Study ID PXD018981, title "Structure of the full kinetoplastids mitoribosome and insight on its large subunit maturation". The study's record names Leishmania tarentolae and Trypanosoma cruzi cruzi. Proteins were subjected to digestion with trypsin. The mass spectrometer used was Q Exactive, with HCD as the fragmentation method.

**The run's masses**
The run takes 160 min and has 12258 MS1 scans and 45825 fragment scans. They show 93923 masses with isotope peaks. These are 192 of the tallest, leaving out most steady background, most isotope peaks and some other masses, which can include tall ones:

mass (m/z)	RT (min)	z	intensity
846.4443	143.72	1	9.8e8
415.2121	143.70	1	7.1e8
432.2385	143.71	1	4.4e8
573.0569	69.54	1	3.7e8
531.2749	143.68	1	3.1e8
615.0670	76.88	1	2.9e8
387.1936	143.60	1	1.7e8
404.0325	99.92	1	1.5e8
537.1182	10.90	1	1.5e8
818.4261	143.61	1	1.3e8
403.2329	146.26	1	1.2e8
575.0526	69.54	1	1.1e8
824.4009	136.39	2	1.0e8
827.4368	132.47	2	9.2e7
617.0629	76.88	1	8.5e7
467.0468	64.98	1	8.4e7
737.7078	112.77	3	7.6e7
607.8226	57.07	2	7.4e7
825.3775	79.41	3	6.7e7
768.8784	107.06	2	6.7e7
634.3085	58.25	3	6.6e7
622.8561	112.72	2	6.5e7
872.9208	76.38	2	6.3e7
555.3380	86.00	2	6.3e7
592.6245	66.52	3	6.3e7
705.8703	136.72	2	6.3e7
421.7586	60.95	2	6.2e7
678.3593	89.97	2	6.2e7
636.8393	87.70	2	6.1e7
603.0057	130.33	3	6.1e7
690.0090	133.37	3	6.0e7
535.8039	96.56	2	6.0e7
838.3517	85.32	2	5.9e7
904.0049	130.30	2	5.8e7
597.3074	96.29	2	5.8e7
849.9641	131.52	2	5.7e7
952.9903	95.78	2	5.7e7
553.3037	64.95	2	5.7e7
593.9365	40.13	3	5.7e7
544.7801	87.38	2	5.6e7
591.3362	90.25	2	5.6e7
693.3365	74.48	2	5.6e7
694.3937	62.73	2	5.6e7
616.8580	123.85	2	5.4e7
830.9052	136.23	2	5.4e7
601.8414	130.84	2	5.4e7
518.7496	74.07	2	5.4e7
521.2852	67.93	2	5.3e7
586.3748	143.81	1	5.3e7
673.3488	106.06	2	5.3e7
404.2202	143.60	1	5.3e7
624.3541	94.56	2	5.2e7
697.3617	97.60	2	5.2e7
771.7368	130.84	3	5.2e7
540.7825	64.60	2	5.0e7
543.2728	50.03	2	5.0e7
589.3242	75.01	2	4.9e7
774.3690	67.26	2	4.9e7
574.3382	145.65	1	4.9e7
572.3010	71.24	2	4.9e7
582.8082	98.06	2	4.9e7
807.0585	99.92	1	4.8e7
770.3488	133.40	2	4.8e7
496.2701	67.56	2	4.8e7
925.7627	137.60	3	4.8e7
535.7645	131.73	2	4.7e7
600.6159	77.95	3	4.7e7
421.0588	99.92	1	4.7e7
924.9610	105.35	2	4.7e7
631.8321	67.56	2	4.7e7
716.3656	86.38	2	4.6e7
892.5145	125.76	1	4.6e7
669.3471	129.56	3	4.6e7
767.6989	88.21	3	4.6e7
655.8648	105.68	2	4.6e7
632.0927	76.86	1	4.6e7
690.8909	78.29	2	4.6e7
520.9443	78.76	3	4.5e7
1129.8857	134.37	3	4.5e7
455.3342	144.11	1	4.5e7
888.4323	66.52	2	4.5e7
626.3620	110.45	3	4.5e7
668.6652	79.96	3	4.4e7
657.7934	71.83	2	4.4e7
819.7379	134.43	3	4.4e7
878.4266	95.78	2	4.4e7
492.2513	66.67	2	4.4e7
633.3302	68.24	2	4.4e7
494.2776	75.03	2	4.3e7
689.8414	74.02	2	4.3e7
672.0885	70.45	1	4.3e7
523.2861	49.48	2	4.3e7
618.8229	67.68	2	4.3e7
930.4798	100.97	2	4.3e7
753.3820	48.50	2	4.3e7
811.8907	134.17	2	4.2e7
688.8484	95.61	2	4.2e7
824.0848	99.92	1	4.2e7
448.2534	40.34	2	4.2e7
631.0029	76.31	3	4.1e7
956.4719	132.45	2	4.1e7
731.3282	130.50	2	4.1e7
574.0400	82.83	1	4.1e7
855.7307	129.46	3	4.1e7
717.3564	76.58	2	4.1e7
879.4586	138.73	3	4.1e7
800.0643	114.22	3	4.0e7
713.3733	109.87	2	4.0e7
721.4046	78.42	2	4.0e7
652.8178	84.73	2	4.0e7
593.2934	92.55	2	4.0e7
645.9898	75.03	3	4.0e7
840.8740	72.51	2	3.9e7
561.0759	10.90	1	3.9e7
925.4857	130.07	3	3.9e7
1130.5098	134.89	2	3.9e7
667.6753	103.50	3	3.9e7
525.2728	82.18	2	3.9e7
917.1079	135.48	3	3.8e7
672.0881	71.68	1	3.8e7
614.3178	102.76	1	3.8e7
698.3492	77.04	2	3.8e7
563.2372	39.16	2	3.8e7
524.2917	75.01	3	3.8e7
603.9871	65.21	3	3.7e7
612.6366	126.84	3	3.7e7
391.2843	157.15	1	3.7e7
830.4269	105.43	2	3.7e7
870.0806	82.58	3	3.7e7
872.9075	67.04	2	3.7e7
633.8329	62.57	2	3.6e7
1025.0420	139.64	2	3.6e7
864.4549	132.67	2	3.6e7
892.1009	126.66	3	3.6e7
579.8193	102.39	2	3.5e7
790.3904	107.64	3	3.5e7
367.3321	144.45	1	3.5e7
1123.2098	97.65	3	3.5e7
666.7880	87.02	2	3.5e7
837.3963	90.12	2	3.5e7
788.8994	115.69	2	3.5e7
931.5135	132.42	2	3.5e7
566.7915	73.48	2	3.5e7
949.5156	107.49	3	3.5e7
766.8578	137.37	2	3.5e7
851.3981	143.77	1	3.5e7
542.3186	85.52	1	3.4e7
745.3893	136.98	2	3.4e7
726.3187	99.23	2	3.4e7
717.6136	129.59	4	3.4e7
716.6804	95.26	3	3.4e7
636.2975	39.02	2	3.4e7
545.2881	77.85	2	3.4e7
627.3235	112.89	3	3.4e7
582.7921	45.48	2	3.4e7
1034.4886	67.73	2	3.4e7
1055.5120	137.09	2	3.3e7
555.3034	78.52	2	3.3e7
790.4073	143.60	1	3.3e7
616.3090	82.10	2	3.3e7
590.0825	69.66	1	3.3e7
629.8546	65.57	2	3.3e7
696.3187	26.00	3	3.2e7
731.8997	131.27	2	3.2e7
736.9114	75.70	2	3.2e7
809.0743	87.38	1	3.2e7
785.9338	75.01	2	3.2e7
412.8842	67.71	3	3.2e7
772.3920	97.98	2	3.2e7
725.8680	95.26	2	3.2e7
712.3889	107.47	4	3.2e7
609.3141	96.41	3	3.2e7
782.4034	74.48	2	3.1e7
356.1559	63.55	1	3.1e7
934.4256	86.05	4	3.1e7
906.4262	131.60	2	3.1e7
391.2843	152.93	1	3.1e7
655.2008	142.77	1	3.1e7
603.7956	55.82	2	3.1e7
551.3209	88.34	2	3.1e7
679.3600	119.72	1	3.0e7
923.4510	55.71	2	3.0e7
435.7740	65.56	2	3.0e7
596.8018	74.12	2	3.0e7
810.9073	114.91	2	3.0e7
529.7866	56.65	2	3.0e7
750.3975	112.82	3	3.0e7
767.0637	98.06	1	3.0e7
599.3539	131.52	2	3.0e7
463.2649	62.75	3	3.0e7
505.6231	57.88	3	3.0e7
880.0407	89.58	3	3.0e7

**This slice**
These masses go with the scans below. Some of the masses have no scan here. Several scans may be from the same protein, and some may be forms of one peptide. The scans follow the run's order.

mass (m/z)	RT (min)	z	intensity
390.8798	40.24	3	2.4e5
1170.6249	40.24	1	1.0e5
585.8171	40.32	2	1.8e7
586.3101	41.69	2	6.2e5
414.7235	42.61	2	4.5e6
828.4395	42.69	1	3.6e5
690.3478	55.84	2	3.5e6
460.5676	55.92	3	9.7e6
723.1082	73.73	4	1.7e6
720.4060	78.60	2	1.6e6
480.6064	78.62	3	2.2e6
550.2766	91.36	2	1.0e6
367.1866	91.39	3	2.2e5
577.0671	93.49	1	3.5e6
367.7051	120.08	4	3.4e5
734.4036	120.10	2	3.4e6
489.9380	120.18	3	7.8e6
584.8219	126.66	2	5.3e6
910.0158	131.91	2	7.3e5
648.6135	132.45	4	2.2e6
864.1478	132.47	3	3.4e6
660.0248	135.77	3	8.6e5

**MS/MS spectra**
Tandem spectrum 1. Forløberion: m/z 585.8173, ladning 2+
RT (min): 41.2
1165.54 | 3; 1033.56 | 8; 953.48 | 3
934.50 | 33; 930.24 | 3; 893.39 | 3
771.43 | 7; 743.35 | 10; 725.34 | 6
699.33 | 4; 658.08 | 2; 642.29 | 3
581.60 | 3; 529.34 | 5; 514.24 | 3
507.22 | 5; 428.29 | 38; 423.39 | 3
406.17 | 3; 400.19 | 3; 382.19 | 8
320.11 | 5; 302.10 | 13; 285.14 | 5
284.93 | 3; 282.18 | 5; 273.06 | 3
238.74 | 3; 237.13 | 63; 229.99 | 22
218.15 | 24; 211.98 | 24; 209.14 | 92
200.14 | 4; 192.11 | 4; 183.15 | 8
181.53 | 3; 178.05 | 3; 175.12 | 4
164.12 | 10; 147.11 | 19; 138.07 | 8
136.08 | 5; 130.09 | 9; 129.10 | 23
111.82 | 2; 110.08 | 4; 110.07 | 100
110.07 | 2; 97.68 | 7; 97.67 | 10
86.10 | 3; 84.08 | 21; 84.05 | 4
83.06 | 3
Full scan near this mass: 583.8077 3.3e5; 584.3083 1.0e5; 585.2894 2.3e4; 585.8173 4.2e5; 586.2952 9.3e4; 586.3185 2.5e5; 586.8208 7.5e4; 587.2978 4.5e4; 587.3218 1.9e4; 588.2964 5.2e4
Explained peaks: 147.11 -> y1 | 218.15 -> y2 | 428.29 -> y4 | 529.34 -> y5 | 771.43 -> y7 | 934.50 -> y8 | 1033.56 -> y9 | 237.13 -> b2 | 400.19 -> b3 | 514.24 -> b4 | 743.35 -> b6 | 953.48 -> b8 | 129.10 -> y1-H2O | 130.09 -> y1-NH3 | 200.14 -> y2-H2O | 382.19 -> b3-H2O | 725.34 -> b6-H2O | 209.14 -> a2 | 282.18 -> int. PLA | 406.17 -> int. YNQ | 507.22 -> int. YNQT | 84.05 -> imm Q-NH3 | 84.08 -> imm K-NH3 | 86.10 -> imm L/I | 110.07 -> imm H | 136.08 -> imm Y
Call: HVYNQTPLAK
Probability: 99%
Other contenders: -
Protein: Pentacotripeptide-repeat region of PRORP domain-containing protein (LtaPh_1616300, A0A640KE88)

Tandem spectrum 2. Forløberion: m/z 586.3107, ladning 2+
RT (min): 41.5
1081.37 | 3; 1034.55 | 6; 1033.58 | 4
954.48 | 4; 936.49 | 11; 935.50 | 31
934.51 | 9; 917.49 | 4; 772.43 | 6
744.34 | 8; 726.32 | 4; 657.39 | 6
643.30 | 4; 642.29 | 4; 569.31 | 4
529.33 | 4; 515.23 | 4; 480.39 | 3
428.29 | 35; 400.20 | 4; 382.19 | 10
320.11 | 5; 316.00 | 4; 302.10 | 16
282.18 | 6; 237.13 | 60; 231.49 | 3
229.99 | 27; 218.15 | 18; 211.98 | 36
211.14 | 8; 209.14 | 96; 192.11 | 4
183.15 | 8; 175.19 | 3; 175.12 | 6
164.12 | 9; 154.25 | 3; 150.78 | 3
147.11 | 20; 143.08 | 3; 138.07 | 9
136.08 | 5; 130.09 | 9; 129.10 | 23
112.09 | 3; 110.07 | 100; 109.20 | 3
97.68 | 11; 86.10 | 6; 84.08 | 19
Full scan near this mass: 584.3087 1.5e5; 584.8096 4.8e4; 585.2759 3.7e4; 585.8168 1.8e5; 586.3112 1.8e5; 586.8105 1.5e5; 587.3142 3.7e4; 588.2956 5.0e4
Compared with scan 1, this peptide measures about 0.99 Da heavier. The peaks in common include scan 1's b2, b3, y1, y2, y4 and y5. Moved by the same mass: scan 1's b4 to 515.23, b6 to 744.34, b8 to 954.48, y7 to 772.43, y8 to 935.50.
Explained peaks: 147.11 -> y1 | 218.15 -> y2 | 428.29 -> y4 | 529.33 -> y5 | 657.39 -> y6 | 772.43 -> y7 | 935.50 -> y8 | 1034.55 -> y9 | 237.13 -> b2 | 400.20 -> b3 | 515.23 -> b4 | 643.30 -> b5 | 744.34 -> b6 | 954.48 -> b8 | 129.10 -> y1-H2O | 130.09 -> y1-NH3 | 917.49 -> y8-H2O | 382.19 -> b3-H2O | 726.32 -> b6-H2O | 209.14 -> a2 | 183.15 -> int. PL-CO | 211.14 -> int. PL | 282.18 -> int. PLA | 84.08 -> imm K-NH3 | 86.10 -> imm L/I | 110.07 -> imm H | 136.08 -> imm Y
Call: HVYN(deam)QTPLAK
Probability: 99%
Other contenders: -
Protein: Pentacotripeptide-repeat region of PRORP domain-containing protein (LtaPh_1616300, A0A640KE88)

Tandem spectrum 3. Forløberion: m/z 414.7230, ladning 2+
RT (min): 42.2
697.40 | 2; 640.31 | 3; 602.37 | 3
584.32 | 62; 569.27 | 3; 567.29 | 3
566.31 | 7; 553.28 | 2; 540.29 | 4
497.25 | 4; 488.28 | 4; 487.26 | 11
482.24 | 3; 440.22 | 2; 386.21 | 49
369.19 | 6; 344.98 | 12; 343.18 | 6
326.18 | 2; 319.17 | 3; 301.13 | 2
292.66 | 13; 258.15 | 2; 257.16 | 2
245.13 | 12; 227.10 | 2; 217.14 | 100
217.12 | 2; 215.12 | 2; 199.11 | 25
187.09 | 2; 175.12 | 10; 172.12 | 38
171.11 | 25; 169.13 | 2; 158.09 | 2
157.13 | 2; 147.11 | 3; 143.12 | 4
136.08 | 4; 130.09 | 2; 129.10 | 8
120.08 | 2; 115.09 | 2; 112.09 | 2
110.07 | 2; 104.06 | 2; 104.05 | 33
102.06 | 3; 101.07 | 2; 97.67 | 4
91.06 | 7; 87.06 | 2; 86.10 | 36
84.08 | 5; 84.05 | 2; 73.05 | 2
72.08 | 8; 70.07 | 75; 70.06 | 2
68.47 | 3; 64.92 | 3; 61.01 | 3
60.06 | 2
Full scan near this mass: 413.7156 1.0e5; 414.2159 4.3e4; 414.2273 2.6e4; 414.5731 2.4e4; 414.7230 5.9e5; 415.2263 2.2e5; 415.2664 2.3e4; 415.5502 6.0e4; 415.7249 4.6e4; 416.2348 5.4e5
Explained peaks: 175.12 -> y1 | 386.21 -> y3 | 487.26 -> y4 | 584.32 -> y5 | 292.66 -> y5++ | 697.40 -> y6 | 245.13 -> b2 | 540.29 -> b5 | 158.09 -> y1-NH3 | 369.19 -> y3-NH3 | 566.31 -> y5-H2O | 217.14 -> a2 | 171.11 -> int. PT-CO | 199.11 -> int. PT | 70.07 -> imm P | 86.10 -> imm L/I | 87.06 -> imm N | 104.05 -> imm M | 112.09 -> imm R-NH3
Call: MLPTPNR
Probability: 99%
Other contenders: -
Protein: Pentacotripeptide-repeat region of PRORP domain-containing protein (LtaPh_1616300, A0A640KE88)

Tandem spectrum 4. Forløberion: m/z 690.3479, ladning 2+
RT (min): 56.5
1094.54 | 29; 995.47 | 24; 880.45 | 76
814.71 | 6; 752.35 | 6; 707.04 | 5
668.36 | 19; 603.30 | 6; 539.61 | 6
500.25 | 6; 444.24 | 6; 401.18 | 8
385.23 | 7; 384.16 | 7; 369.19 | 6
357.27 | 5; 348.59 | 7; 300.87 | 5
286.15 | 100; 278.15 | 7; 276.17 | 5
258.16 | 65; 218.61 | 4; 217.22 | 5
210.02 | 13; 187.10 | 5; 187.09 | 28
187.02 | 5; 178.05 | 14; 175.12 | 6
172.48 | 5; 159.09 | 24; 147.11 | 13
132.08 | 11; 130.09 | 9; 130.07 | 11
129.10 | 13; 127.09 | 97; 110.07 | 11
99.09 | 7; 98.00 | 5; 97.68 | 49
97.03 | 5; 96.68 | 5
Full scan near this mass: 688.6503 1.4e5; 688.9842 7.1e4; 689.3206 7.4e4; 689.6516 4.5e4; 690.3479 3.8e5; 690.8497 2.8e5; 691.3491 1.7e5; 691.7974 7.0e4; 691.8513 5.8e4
Explained peaks: 147.11 -> y1 | 278.15 -> y2 | 668.36 -> y5 | 880.45 -> y7 | 995.47 -> y8 | 1094.54 -> y9 | 286.15 -> b2 | 385.23 -> b3 | 500.25 -> b4 | 129.10 -> y1-H2O | 130.09 -> y1-NH3 | 258.16 -> a2 | 369.19 -> int. PDR | 401.18 -> int. WVD | 603.30 -> int. PDRPH | 110.07 -> imm H | 159.09 -> imm W
Call: VWVDPDRPHMK
Probability: 99%
Other contenders: -
Protein: Pentacotripeptide-repeat region of PRORP domain-containing protein (LtaPh_1616300, A0A640KE88)

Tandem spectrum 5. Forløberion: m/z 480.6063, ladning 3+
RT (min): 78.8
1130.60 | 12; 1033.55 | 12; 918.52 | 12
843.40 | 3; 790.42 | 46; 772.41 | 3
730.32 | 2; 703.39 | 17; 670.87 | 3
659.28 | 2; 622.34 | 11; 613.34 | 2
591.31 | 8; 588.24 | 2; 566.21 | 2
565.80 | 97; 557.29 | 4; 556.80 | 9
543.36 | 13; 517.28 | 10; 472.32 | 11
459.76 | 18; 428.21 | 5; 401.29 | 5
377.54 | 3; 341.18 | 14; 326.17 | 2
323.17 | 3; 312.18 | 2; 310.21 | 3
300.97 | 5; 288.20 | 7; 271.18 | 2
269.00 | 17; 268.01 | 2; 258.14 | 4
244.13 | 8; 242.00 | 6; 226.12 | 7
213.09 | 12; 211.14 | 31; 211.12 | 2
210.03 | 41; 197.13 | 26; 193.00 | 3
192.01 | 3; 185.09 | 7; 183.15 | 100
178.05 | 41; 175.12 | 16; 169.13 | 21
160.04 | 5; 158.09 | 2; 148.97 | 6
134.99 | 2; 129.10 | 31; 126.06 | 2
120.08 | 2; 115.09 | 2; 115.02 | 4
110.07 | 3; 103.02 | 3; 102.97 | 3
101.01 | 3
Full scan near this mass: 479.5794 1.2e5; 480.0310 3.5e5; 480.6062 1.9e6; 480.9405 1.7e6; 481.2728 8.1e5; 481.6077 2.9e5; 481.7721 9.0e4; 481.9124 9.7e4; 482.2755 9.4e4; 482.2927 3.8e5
Explained peaks: 175.12 -> y1 | 288.20 -> y2 | 401.29 -> y3 | 472.32 -> y4 | 543.36 -> y5 | 703.39 -> y6 | 790.42 -> y7 | 918.52 -> y8 | 459.76 -> y8++ | 1033.55 -> y9 | 517.28 -> y9++ | 1130.60 -> y10 | 565.80 -> y10++ | 377.54 -> y10+++ | 622.34 -> y11++ | 670.87 -> y12++ | 197.13 -> b2 | 310.21 -> b3 | 158.09 -> y1-NH3 | 271.18 -> y2-NH3 | 772.41 -> y7-H2O | 556.80 -> y10-H2O++ | 557.29 -> y10-NH3++ | 613.34 -> y11-H2O++ | 169.13 -> a2 | 183.15 -> int. PL-CO | 185.09 -> int. PD-CO | 211.14 -> int. PL | 213.09 -> int. PD | 244.13 -> int. DK | 326.17 -> int. LPD | 341.18 -> int. PDK | 428.21 -> int. PDKS | 588.24 -> int. PDKSC(cam) | 659.28 -> int. PDKSC(cam)A
Call: VPLPDKSC(cam)AAILR
Probability: 85%
Other contenders: VPLPDKSC(cam)AALIR - 10%
Mass alone cannot separate the I and L versions.
Protein: Pentacotripeptide-repeat region of PRORP domain-containing protein (LtaPh_1616300, A0A640KE88)

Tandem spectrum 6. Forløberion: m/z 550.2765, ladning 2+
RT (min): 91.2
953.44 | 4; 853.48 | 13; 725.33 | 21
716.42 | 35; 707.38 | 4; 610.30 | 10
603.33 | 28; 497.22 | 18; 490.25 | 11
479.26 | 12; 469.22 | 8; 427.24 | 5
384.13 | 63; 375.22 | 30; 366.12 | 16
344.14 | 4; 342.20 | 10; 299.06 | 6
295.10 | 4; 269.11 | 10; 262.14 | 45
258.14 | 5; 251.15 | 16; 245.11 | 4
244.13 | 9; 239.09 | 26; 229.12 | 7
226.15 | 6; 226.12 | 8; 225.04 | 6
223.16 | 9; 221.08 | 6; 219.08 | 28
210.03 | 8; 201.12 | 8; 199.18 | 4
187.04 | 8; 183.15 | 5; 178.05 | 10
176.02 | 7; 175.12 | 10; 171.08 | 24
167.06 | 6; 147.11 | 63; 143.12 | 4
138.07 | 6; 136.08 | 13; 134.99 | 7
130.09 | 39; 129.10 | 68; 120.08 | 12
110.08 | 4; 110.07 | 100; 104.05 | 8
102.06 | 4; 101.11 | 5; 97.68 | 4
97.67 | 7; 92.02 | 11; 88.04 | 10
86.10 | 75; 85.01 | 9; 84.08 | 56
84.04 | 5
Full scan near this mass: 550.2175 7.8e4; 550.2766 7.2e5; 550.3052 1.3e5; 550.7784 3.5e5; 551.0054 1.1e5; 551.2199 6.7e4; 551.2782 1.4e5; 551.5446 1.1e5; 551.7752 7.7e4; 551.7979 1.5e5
Explained peaks: 147.11 -> y1 | 262.14 -> y2 | 375.22 -> y3 | 490.25 -> y4 | 603.33 -> y5 | 716.42 -> y6 | 853.48 -> y7 | 427.24 -> y7++ | 384.13 -> b3 | 497.22 -> b4 | 610.30 -> b5 | 725.33 -> b6 | 953.44 -> b8 | 129.10 -> y1-H2O | 130.09 -> y1-NH3 | 244.13 -> y2-H2O | 245.11 -> y2-NH3 | 366.12 -> b3-H2O | 88.04 -> a1 | 219.08 -> a2 | 469.22 -> a4 | 201.12 -> int. LD-CO | 223.16 -> int. HL-CO | 229.12 -> int. LD | 251.15 -> int. HL | 269.11 -> int. MH | 342.20 -> int. LLD | 344.14 -> int. DID | 479.26 -> int. HLLD | 84.08 -> imm K-NH3 | 86.10 -> imm L/I | 101.11 -> imm K | 104.05 -> imm M | 110.07 -> imm H
Call: DMHLLDIDK
Probability: 85%
Other contenders: DMHILDIDK - 10%
Mass alone cannot separate the I and L versions.
Protein: Pentacotripeptide-repeat region of PRORP domain-containing protein (LtaPh_1616300, A0A640KE88)

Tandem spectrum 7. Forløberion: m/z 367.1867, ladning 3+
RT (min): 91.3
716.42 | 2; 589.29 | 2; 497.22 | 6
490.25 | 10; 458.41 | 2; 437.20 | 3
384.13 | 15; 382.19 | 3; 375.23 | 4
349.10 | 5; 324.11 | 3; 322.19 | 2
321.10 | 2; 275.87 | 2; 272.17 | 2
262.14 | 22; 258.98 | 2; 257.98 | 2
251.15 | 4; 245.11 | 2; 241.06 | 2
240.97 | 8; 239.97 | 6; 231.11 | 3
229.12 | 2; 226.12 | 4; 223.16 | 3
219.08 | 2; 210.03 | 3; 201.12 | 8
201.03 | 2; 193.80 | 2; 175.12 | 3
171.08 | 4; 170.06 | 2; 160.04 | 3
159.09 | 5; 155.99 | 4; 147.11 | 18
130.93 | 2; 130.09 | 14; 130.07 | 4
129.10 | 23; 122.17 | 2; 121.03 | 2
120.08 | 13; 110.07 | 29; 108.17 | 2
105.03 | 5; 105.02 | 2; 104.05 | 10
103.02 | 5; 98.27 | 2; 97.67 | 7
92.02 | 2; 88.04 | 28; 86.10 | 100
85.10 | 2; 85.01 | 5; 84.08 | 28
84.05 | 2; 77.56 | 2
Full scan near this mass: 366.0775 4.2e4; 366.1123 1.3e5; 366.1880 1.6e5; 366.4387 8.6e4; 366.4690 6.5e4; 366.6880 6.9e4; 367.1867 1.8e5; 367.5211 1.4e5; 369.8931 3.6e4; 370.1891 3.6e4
Same neutral mass as scan 6, at another charge and at about the same time. The peaks in common include scan 6's b3, b4, y1, y2, y3, y4 and y6.
Explained peaks: 147.11 -> y1 | 262.14 -> y2 | 375.23 -> y3 | 490.25 -> y4 | 716.42 -> y6 | 384.13 -> b3 | 497.22 -> b4 | 129.10 -> y1-H2O | 130.09 -> y1-NH3 | 245.11 -> y2-NH3 | 88.04 -> a1 | 219.08 -> a2 | 201.12 -> int. LD-CO | 223.16 -> int. HL-CO | 229.12 -> int. LD | 251.15 -> int. HL | 382.19 -> int. MHL | 84.08 -> imm K-NH3 | 86.10 -> imm L/I | 104.05 -> imm M | 110.07 -> imm H
Call: DMHLLDIDK
Probability: 85%
Other contenders: DMHILDIDK - 10%
Mass alone cannot separate the I and L versions.
Protein: Pentacotripeptide-repeat region of PRORP domain-containing protein (LtaPh_1616300, A0A640KE88)

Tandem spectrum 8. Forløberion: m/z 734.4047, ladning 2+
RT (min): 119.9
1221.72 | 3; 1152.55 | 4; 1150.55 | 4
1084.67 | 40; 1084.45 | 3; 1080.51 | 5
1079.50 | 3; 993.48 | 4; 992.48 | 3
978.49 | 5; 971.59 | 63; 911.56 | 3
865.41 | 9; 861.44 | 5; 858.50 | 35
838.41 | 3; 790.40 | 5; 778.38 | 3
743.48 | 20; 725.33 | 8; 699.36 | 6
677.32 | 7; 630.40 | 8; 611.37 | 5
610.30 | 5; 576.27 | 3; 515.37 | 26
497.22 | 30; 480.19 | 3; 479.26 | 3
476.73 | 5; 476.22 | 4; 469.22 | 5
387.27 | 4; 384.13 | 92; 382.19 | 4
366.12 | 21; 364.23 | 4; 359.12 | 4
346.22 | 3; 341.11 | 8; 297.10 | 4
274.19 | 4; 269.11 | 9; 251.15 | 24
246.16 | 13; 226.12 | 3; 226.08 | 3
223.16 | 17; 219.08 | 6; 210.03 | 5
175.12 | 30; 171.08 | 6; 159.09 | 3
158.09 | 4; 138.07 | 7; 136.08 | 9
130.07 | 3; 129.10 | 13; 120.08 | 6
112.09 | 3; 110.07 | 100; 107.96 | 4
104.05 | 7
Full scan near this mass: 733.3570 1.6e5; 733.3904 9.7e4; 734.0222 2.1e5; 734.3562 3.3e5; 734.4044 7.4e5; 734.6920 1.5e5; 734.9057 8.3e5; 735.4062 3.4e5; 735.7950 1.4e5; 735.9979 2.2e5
Against scan 6, the neutral mass is about 368.26 Da heavier. The peaks in common include that scan's b3, b4, b5 and b6. Moved by the same mass: scan 6's y1 to 515.37 (y4 here), y3 to 743.48 (y6 here), y4 to 858.50 (y7 here), y5 to 971.59 (y8 here), y6 to 1084.67 (y9 here).
Explained peaks: 175.12 -> y1 | 274.19 -> y2 | 387.27 -> y3 | 515.37 -> y4 | 743.48 -> y6 | 858.50 -> y7 | 971.59 -> y8 | 1084.67 -> y9 | 1221.72 -> y10 | 611.37 -> y10++ | 384.13 -> b3 | 497.22 -> b4 | 610.30 -> b5 | 725.33 -> b6 | 838.41 -> b7 | 158.09 -> y1-NH3 | 366.12 -> b3-H2O | 219.08 -> a2 | 469.22 -> a4 | 223.16 -> int. HL-CO | 251.15 -> int. HL | 269.11 -> int. MH | 364.23 -> int. HLL | 382.19 -> int. MHL | 479.26 -> int. HLLD | 104.05 -> imm M | 110.07 -> imm H | 112.09 -> imm R-NH3
Call: DMHLLDIDKLVR
Probability: 85%
Other contenders: DMHILDIDKLVR - 10%
Mass alone cannot separate the I and L versions.
Protein: Pentacotripeptide-repeat region of PRORP domain-containing protein (LtaPh_1616300, A0A640KE88)

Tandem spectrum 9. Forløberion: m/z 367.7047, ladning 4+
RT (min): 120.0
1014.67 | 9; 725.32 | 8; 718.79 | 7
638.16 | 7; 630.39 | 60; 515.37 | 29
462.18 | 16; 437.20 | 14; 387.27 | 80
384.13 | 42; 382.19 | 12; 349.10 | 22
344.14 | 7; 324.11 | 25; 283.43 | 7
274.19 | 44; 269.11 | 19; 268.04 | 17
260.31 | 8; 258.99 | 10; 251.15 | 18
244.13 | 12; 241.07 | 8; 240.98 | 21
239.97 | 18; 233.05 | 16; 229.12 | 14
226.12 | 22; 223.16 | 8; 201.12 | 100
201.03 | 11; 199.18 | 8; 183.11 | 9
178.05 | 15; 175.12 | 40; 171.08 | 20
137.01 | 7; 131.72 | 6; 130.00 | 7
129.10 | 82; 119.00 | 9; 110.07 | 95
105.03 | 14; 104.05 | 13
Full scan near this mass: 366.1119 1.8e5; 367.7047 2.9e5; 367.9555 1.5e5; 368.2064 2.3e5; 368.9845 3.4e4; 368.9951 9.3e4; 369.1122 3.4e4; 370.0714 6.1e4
The same neutral mass as scan 8, at another charge and at about the same time. Shared peaks include scan 8's b3, y1, y2, y3 and y4.
Explained peaks: 175.12 -> y1 | 274.19 -> y2 | 387.27 -> y3 | 515.37 -> y4 | 630.39 -> y5 | 384.13 -> b3 | 201.12 -> int. LD-CO | 223.16 -> int. HL-CO | 229.12 -> int. LD | 244.13 -> int. DK | 251.15 -> int. HL | 269.11 -> int. MH | 382.19 -> int. MHL | 104.05 -> imm M | 110.07 -> imm H
Call: DMHLLDIDKLVR
Probability: 85%
Other contenders: DMHILDIDKLVR - 10%
Mass alone cannot separate the I and L versions.
Protein: Pentacotripeptide-repeat region of PRORP domain-containing protein (LtaPh_1616300, A0A640KE88)

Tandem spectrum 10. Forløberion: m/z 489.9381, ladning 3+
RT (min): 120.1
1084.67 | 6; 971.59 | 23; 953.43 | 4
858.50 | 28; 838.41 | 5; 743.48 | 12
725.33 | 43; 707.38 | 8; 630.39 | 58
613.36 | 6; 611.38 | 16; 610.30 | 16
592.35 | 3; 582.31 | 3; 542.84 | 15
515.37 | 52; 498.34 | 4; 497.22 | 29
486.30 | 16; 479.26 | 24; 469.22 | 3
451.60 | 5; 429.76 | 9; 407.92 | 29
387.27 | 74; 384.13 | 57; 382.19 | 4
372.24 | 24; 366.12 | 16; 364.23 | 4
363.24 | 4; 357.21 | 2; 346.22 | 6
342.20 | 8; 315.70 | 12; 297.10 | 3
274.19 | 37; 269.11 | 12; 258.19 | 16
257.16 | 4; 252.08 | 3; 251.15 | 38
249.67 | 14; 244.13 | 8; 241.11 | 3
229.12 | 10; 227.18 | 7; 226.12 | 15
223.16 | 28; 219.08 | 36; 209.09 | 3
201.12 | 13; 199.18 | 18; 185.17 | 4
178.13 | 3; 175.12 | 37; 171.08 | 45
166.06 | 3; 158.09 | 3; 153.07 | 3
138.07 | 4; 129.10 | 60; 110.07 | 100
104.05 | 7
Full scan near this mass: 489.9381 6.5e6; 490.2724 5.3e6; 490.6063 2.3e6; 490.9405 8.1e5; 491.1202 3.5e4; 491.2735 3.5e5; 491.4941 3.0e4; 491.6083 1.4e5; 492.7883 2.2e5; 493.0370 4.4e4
Same neutral mass as scan 8, at another charge and at about the same time. The peaks in common include that scan's y1, y2, y3, y4, y6, y7, y8 and y9.
Explained peaks: 175.12 -> y1 | 274.19 -> y2 | 387.27 -> y3 | 515.37 -> y4 | 258.19 -> y4++ | 630.39 -> y5 | 315.70 -> y5++ | 743.48 -> y6 | 372.24 -> y6++ | 858.50 -> y7 | 429.76 -> y7++ | 971.59 -> y8 | 486.30 -> y8++ | 1084.67 -> y9 | 542.84 -> y9++ | 407.92 -> y10+++ | 451.60 -> y11+++ | 384.13 -> b3 | 497.22 -> b4 | 610.30 -> b5 | 725.33 -> b6 | 838.41 -> b7 | 158.09 -> y1-NH3 | 257.16 -> y2-NH3 | 498.34 -> y4-NH3 | 249.67 -> y4-NH3++ | 613.36 -> y5-NH3 | 363.24 -> y6-H2O++ | 366.12 -> b3-H2O | 219.08 -> a2 | 469.22 -> a4 | 582.31 -> a5 | 199.18 -> int. LL-CO | 201.12 -> int. LD-CO | 223.16 -> int. HL-CO | 227.18 -> int. LL | 229.12 -> int. LD | 241.11 -> int. MH-CO | 244.13 -> int. DK | 251.15 -> int. HL | 269.11 -> int. MH | 342.20 -> int. LLD | 357.21 -> int. IDK | 364.23 -> int. HLL | 382.19 -> int. MHL | 479.26 -> int. HLLD | 104.05 -> imm M | 110.07 -> imm H
Call: DMHLLDIDKLVR
Probability: 85%
Other contenders: DMHILDIDKLVR - 10%
Mass alone cannot separate the I and L versions.
Protein: Pentacotripeptide-repeat region of PRORP domain-containing protein (LtaPh_1616300, A0A640KE88)

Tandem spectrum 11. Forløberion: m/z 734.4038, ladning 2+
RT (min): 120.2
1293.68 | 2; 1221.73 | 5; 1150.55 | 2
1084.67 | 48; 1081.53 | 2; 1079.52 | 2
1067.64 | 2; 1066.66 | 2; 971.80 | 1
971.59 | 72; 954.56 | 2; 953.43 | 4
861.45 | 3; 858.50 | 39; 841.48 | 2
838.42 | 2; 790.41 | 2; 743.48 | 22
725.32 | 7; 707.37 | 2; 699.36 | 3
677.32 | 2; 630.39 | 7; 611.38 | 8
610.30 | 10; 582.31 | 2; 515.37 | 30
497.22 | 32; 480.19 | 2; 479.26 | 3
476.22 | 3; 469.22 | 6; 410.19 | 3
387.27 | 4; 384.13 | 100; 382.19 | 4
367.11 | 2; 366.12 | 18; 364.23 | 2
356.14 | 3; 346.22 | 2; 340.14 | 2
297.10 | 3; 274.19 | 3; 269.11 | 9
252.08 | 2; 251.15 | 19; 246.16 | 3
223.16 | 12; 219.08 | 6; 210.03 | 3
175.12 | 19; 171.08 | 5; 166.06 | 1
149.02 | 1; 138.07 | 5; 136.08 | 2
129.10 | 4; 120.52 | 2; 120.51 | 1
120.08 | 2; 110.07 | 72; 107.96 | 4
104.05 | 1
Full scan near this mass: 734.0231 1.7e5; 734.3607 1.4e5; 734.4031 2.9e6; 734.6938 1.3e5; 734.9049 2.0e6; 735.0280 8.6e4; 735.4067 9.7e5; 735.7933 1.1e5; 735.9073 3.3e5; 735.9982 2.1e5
The same neutral mass as scan 10, at another charge and at about the same time. Shared peaks include that scan's y2, y3, y4, y5, y6, y7, y8 and y9.
Explained peaks: 175.12 -> y1 | 274.19 -> y2 | 387.27 -> y3 | 515.37 -> y4 | 630.39 -> y5 | 743.48 -> y6 | 858.50 -> y7 | 971.59 -> y8 | 1084.67 -> y9 | 1221.73 -> y10 | 611.38 -> y10++ | 384.13 -> b3 | 497.22 -> b4 | 610.30 -> b5 | 725.32 -> b6 | 838.42 -> b7 | 1081.53 -> b9 | 1293.68 -> b11 | 841.48 -> y7-NH3 | 954.56 -> y8-NH3 | 1066.66 -> y9-H2O | 1067.64 -> y9-NH3 | 366.12 -> b3-H2O | 219.08 -> a2 | 356.14 -> a3 | 469.22 -> a4 | 582.31 -> a5 | 223.16 -> int. HL-CO | 251.15 -> int. HL | 269.11 -> int. MH | 364.23 -> int. HLL | 382.19 -> int. MHL | 479.26 -> int. HLLD | 104.05 -> imm M | 110.07 -> imm H
Call: DMHLLDIDKLVR
Probability: 85%
Other contenders: DMHILDIDKLVR - 10%
Mass alone cannot separate the I and L versions.
Protein: Pentacotripeptide-repeat region of PRORP domain-containing protein (LtaPh_1616300, A0A640KE88)

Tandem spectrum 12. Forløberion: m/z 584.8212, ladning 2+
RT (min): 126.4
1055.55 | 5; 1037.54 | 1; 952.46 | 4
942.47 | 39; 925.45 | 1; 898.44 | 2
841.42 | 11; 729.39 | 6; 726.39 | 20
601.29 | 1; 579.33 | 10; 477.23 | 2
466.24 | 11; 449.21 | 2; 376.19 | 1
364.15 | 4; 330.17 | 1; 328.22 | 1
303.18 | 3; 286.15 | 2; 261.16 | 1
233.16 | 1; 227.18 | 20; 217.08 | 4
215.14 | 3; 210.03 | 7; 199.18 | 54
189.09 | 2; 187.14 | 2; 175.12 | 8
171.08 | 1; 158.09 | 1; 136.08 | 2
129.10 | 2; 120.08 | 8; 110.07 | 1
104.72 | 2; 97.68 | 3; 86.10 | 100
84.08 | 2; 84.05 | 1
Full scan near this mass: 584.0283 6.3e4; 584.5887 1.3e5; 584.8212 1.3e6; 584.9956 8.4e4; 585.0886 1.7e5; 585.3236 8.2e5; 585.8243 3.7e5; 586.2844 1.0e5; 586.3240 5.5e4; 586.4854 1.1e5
Explained peaks: 175.12 -> y1 | 303.18 -> y2 | 466.24 -> y3 | 579.33 -> y4 | 726.39 -> y5 | 841.42 -> y6 | 942.47 -> y7 | 1055.55 -> y8 | 227.18 -> b2 | 328.22 -> b3 | 158.09 -> y1-NH3 | 286.15 -> y2-NH3 | 449.21 -> y3-NH3 | 925.45 -> y7-NH3 | 1037.54 -> y8-H2O | 199.18 -> a2 | 187.14 -> int. LT-CO | 189.09 -> int. TD-CO | 215.14 -> int. LT | 217.08 -> int. TD | 233.16 -> int. FL-CO | 261.16 -> int. FL | 330.17 -> int. LTD | 364.15 -> int. TDF | 376.19 -> int. DFL | 477.23 -> int. LTDF | 84.05 -> imm Q-NH3 | 86.10 -> imm L/I | 120.08 -> imm F | 136.08 -> imm Y
Call: LLTDFLYQR
Probability: 99%
Other contenders: -
Protein: Pentacotripeptide-repeat region of PRORP domain-containing protein (LtaPh_1616300, A0A640KE88)

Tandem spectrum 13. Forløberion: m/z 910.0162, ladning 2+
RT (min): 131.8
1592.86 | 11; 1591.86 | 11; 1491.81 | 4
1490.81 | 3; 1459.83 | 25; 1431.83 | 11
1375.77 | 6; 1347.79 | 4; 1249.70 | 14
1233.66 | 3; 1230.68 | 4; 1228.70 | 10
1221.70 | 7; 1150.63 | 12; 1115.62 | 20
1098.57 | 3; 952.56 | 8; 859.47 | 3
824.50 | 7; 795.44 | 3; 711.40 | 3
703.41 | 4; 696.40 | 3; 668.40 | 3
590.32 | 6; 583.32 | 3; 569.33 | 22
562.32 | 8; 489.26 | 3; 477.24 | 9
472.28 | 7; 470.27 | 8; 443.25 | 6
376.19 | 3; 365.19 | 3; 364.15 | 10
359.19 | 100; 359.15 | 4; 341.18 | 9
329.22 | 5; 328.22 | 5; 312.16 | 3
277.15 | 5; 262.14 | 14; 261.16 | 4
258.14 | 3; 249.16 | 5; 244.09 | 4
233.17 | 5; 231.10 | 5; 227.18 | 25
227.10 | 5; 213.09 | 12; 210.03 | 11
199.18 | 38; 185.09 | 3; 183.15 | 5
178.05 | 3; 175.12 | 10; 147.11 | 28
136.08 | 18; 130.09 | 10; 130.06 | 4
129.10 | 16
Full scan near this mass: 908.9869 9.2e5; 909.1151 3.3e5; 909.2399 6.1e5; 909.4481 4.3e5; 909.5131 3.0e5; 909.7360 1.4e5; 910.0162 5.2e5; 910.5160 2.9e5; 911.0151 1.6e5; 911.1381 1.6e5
Explained peaks: 147.11 -> y1 | 262.14 -> y2 | 359.19 -> y3 | 472.28 -> y4 | 569.33 -> y5 | 668.40 -> y6 | 824.50 -> y7 | 952.56 -> y8 | 1115.62 -> y9 | 1228.70 -> y10 | 1375.77 -> y11 | 1490.81 -> y12 | 1591.86 -> y13 | 227.18 -> b2 | 328.22 -> b3 | 443.25 -> b4 | 590.32 -> b5 | 703.41 -> b6 | 1150.63 -> b9 | 1249.70 -> b10 | 1459.83 -> b12 | 129.10 -> y1-H2O | 130.09 -> y1-NH3 | 341.18 -> y3-H2O | 199.18 -> a2 | 562.32 -> a5 | 1221.70 -> a10 | 1431.83 -> a12 | 185.09 -> int. PD-CO | 213.09 -> int. PD | 233.17 -> int. FL-CO | 249.16 -> int. LY-CO | 261.16 -> int. FL | 277.15 -> int. LY | 364.15 -> int. TDF | 376.19 -> int. DFL | 477.24 -> int. LTDF | 136.08 -> imm Y | 1491.81 -> y12 iso1 | 1592.86 -> y13 iso1
Call: LLTDFLYQRVPLPDK with an M+1 precursor
Probability: 99%
Other contenders: -
Protein: Pentacotripeptide-repeat region of PRORP domain-containing protein (LtaPh_1616300, A0A640KE88)

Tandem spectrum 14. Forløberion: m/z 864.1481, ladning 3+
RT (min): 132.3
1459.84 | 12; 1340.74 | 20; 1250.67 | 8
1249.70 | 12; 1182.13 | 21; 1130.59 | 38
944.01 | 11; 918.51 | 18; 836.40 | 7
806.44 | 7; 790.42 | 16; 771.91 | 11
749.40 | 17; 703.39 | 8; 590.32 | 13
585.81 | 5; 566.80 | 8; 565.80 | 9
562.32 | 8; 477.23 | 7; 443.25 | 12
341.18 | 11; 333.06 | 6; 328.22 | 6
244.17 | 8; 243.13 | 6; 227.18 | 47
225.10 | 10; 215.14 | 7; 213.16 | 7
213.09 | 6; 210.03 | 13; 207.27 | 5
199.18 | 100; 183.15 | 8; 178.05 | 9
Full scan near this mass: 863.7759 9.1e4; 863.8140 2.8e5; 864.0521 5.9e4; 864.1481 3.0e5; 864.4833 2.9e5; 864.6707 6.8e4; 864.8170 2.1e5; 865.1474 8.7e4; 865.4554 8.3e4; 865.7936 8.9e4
Explained peaks: 790.42 -> y7 | 918.51 -> y8 | 1130.59 -> y10 | 565.80 -> y10++ | 1340.74 -> y12 | 1182.13 -> y20++ | 227.18 -> b2 | 328.22 -> b3 | 443.25 -> b4 | 590.32 -> b5 | 703.39 -> b6 | 1249.70 -> b10 | 1459.84 -> b12 | 944.01 -> b16++ | 199.18 -> a2 | 562.32 -> a5 | 213.09 -> int. PD | 215.14 -> int. LT | 341.18 -> int. PDK | 477.23 -> int. LTDF
Call: LLTDFLYQRVPLPDKSC(cam)AAILR with an M+1 precursor
Probability: 75%
Other contenders: LLTDFLYQRVPLPDKSC(cam)AALIR with an M+1 precursor - 15%
Mass alone cannot separate the I and L versions.
Protein: Pentacotripeptide-repeat region of PRORP domain-containing protein (LtaPh_1616300, A0A640KE88)

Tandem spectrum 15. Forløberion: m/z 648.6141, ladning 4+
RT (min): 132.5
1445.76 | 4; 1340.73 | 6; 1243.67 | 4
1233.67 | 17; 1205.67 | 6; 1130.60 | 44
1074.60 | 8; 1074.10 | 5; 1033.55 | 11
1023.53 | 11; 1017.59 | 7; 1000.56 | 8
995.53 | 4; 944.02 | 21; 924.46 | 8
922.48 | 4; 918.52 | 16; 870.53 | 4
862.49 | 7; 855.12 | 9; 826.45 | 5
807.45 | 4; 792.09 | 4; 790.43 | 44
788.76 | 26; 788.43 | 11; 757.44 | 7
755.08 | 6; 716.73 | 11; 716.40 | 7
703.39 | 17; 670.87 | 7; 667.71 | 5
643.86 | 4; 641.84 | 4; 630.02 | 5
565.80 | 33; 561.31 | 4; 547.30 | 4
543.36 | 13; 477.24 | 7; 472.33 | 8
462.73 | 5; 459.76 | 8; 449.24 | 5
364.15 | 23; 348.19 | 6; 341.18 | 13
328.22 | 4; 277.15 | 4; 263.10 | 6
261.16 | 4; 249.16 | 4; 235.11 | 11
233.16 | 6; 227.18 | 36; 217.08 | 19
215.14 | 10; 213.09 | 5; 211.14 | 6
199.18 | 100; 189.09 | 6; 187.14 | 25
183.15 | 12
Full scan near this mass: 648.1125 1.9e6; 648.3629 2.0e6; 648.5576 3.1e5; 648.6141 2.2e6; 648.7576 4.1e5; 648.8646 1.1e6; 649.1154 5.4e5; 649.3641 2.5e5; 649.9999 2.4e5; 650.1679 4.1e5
Explained peaks: 472.33 -> y4 | 543.36 -> y5 | 790.43 -> y7 | 918.52 -> y8 | 459.76 -> y8++ | 1033.55 -> y9 | 1130.60 -> y10 | 565.80 -> y10++ | 1340.73 -> y12 | 670.87 -> y12++ | 862.49 -> y15++ | 1000.56 -> y17++ | 1074.10 -> y18++ | 716.40 -> y18+++ | 788.43 -> y20+++ | 227.18 -> b2 | 328.22 -> b3 | 944.02 -> b16++ | 199.18 -> a2 | 643.86 -> precursor-NH3++++ | 183.15 -> int. PL-CO | 187.14 -> int. LT-CO | 189.09 -> int. TD-CO | 211.14 -> int. PL | 213.09 -> int. PD | 215.14 -> int. LT | 217.08 -> int. TD | 233.16 -> int. FL-CO | 235.11 -> int. DF-CO | 249.16 -> int. LY-CO | 261.16 -> int. FL | 263.10 -> int. DF | 277.15 -> int. LY | 341.18 -> int. PDK | 364.15 -> int. TDF | 477.24 -> int. LTDF | 547.30 -> int. YQRV | 561.31 -> int. LYQR | 716.73 -> y18+++ iso1 | 788.76 -> y20+++ iso1 | 1074.60 -> y18++ iso1
Call: LLTDFLYQRVPLPDKSC(cam)AAILR with an M+2 precursor
Probability: 85%
Other contenders: LLTDFLYQRVPLPDKSC(cam)AALIR with an M+2 precursor - 15%
Mass alone cannot separate the I and L versions.
Protein: Pentacotripeptide-repeat region of PRORP domain-containing protein (LtaPh_1616300, A0A640KE88)

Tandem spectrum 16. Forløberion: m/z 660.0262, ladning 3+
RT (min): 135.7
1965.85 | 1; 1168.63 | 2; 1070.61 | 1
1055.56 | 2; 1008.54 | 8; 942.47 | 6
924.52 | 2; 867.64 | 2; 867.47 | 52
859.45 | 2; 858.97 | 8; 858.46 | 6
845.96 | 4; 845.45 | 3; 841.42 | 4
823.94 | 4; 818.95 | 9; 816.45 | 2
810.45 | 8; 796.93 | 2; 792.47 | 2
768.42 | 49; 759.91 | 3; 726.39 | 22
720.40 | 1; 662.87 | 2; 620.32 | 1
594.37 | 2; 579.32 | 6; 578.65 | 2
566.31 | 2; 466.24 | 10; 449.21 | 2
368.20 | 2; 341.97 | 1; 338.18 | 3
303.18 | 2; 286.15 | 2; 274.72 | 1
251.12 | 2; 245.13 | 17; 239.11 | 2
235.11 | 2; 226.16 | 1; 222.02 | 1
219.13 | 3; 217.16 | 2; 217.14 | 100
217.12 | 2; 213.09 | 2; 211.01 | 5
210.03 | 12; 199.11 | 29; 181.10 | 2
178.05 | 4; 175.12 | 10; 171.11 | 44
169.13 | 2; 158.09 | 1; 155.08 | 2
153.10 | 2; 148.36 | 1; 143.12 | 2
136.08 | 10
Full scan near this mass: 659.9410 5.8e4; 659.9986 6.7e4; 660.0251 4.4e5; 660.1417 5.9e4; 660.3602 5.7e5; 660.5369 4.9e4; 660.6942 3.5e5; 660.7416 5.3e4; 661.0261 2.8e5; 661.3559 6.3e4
Relative to scan 12, this peptide measures about 809.43 Da heavier. The peaks in common include scan 12's y1, y2, y3, y4, y5, y6, y7 and y8.
Explained peaks: 175.12 -> y1 | 303.18 -> y2 | 466.24 -> y3 | 579.32 -> y4 | 726.39 -> y5 | 841.42 -> y6 | 942.47 -> y7 | 1055.56 -> y8 | 1168.63 -> y9 | 662.87 -> y10++ | 768.42 -> y12++ | 818.95 -> y13++ | 867.47 -> y14++ | 245.13 -> b2 | 158.09 -> y1-NH3 | 286.15 -> y2-NH3 | 449.21 -> y3-NH3 | 759.91 -> y12-NH3++ | 858.46 -> y14-H2O++ | 858.97 -> y14-NH3++ | 217.14 -> a2 | 171.11 -> int. PT-CO | 181.10 -> int. PT-H2O | 199.11 -> int. PT | 368.20 -> int. PNR | 566.31 -> int. PTPNR | 136.08 -> imm Y
Call: MLPTPNRLLTDFLYQR
Probability: 99%
Other contenders: -
Protein: Pentacotripeptide-repeat region of PRORP domain-containing protein (LtaPh_1616300, A0A640KE88)

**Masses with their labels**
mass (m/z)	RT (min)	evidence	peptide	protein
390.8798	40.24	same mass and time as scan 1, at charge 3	HVYNQTPLAK	Pentacotripeptide-repeat region of PRORP domain-containing protein (A0A640KE88)
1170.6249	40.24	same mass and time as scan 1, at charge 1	HVYNQTPLAK	Pentacotripeptide-repeat region of PRORP domain-containing protein (A0A640KE88)
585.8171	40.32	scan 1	HVYNQTPLAK	Pentacotripeptide-repeat region of PRORP domain-containing protein (A0A640KE88)
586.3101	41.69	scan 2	HVYN(deam)QTPLAK	Pentacotripeptide-repeat region of PRORP domain-containing protein (A0A640KE88)
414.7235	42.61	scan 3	MLPTPNR	Pentacotripeptide-repeat region of PRORP domain-containing protein (A0A640KE88)
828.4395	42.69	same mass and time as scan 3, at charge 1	MLPTPNR	Pentacotripeptide-repeat region of PRORP domain-containing protein (A0A640KE88)
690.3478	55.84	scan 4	VWVDPDRPHMK	Pentacotripeptide-repeat region of PRORP domain-containing protein (A0A640KE88)
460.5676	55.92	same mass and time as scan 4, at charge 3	VWVDPDRPHMK	Pentacotripeptide-repeat region of PRORP domain-containing protein (A0A640KE88)
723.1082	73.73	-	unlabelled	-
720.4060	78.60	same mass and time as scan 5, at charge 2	VPLPDKSC(cam)AAILR	Pentacotripeptide-repeat region of PRORP domain-containing protein (A0A640KE88)
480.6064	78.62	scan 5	VPLPDKSC(cam)AAILR	Pentacotripeptide-repeat region of PRORP domain-containing protein (A0A640KE88)
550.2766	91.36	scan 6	DMHLLDIDK	Pentacotripeptide-repeat region of PRORP domain-containing protein (A0A640KE88)
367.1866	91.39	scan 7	DMHLLDIDK	Pentacotripeptide-repeat region of PRORP domain-containing protein (A0A640KE88)
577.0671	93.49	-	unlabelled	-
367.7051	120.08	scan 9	DMHLLDIDKLVR	Pentacotripeptide-repeat region of PRORP domain-containing protein (A0A640KE88)
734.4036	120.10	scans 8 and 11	DMHLLDIDKLVR	Pentacotripeptide-repeat region of PRORP domain-containing protein (A0A640KE88)
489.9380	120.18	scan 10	DMHLLDIDKLVR	Pentacotripeptide-repeat region of PRORP domain-containing protein (A0A640KE88)
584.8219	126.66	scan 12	LLTDFLYQR	Pentacotripeptide-repeat region of PRORP domain-containing protein (A0A640KE88)
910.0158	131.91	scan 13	LLTDFLYQRVPLPDK with an M+1 precursor	Pentacotripeptide-repeat region of PRORP domain-containing protein (A0A640KE88)
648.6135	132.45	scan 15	LLTDFLYQRVPLPDKSC(cam)AAILR with an M+2 precursor	Pentacotripeptide-repeat region of PRORP domain-containing protein (A0A640KE88)
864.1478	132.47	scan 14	LLTDFLYQRVPLPDKSC(cam)AAILR with an M+1 precursor (I or L uncertain)	Pentacotripeptide-repeat region of PRORP domain-containing protein (A0A640KE88)
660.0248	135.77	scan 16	MLPTPNRLLTDFLYQR	Pentacotripeptide-repeat region of PRORP domain-containing protein (A0A640KE88)

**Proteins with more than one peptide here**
- Scans 1, 2, 3, 4, 5, 6, 7, 8, 9, 10, 11, 12, 13, 14, 15 and 16: 10 peptides of Pentacotripeptide-repeat region of PRORP domain-containing protein (LtaPh_1616300, A0A640KE88). These scans cover residues 90-110, 123-134 and 138-166 of its 691 residues.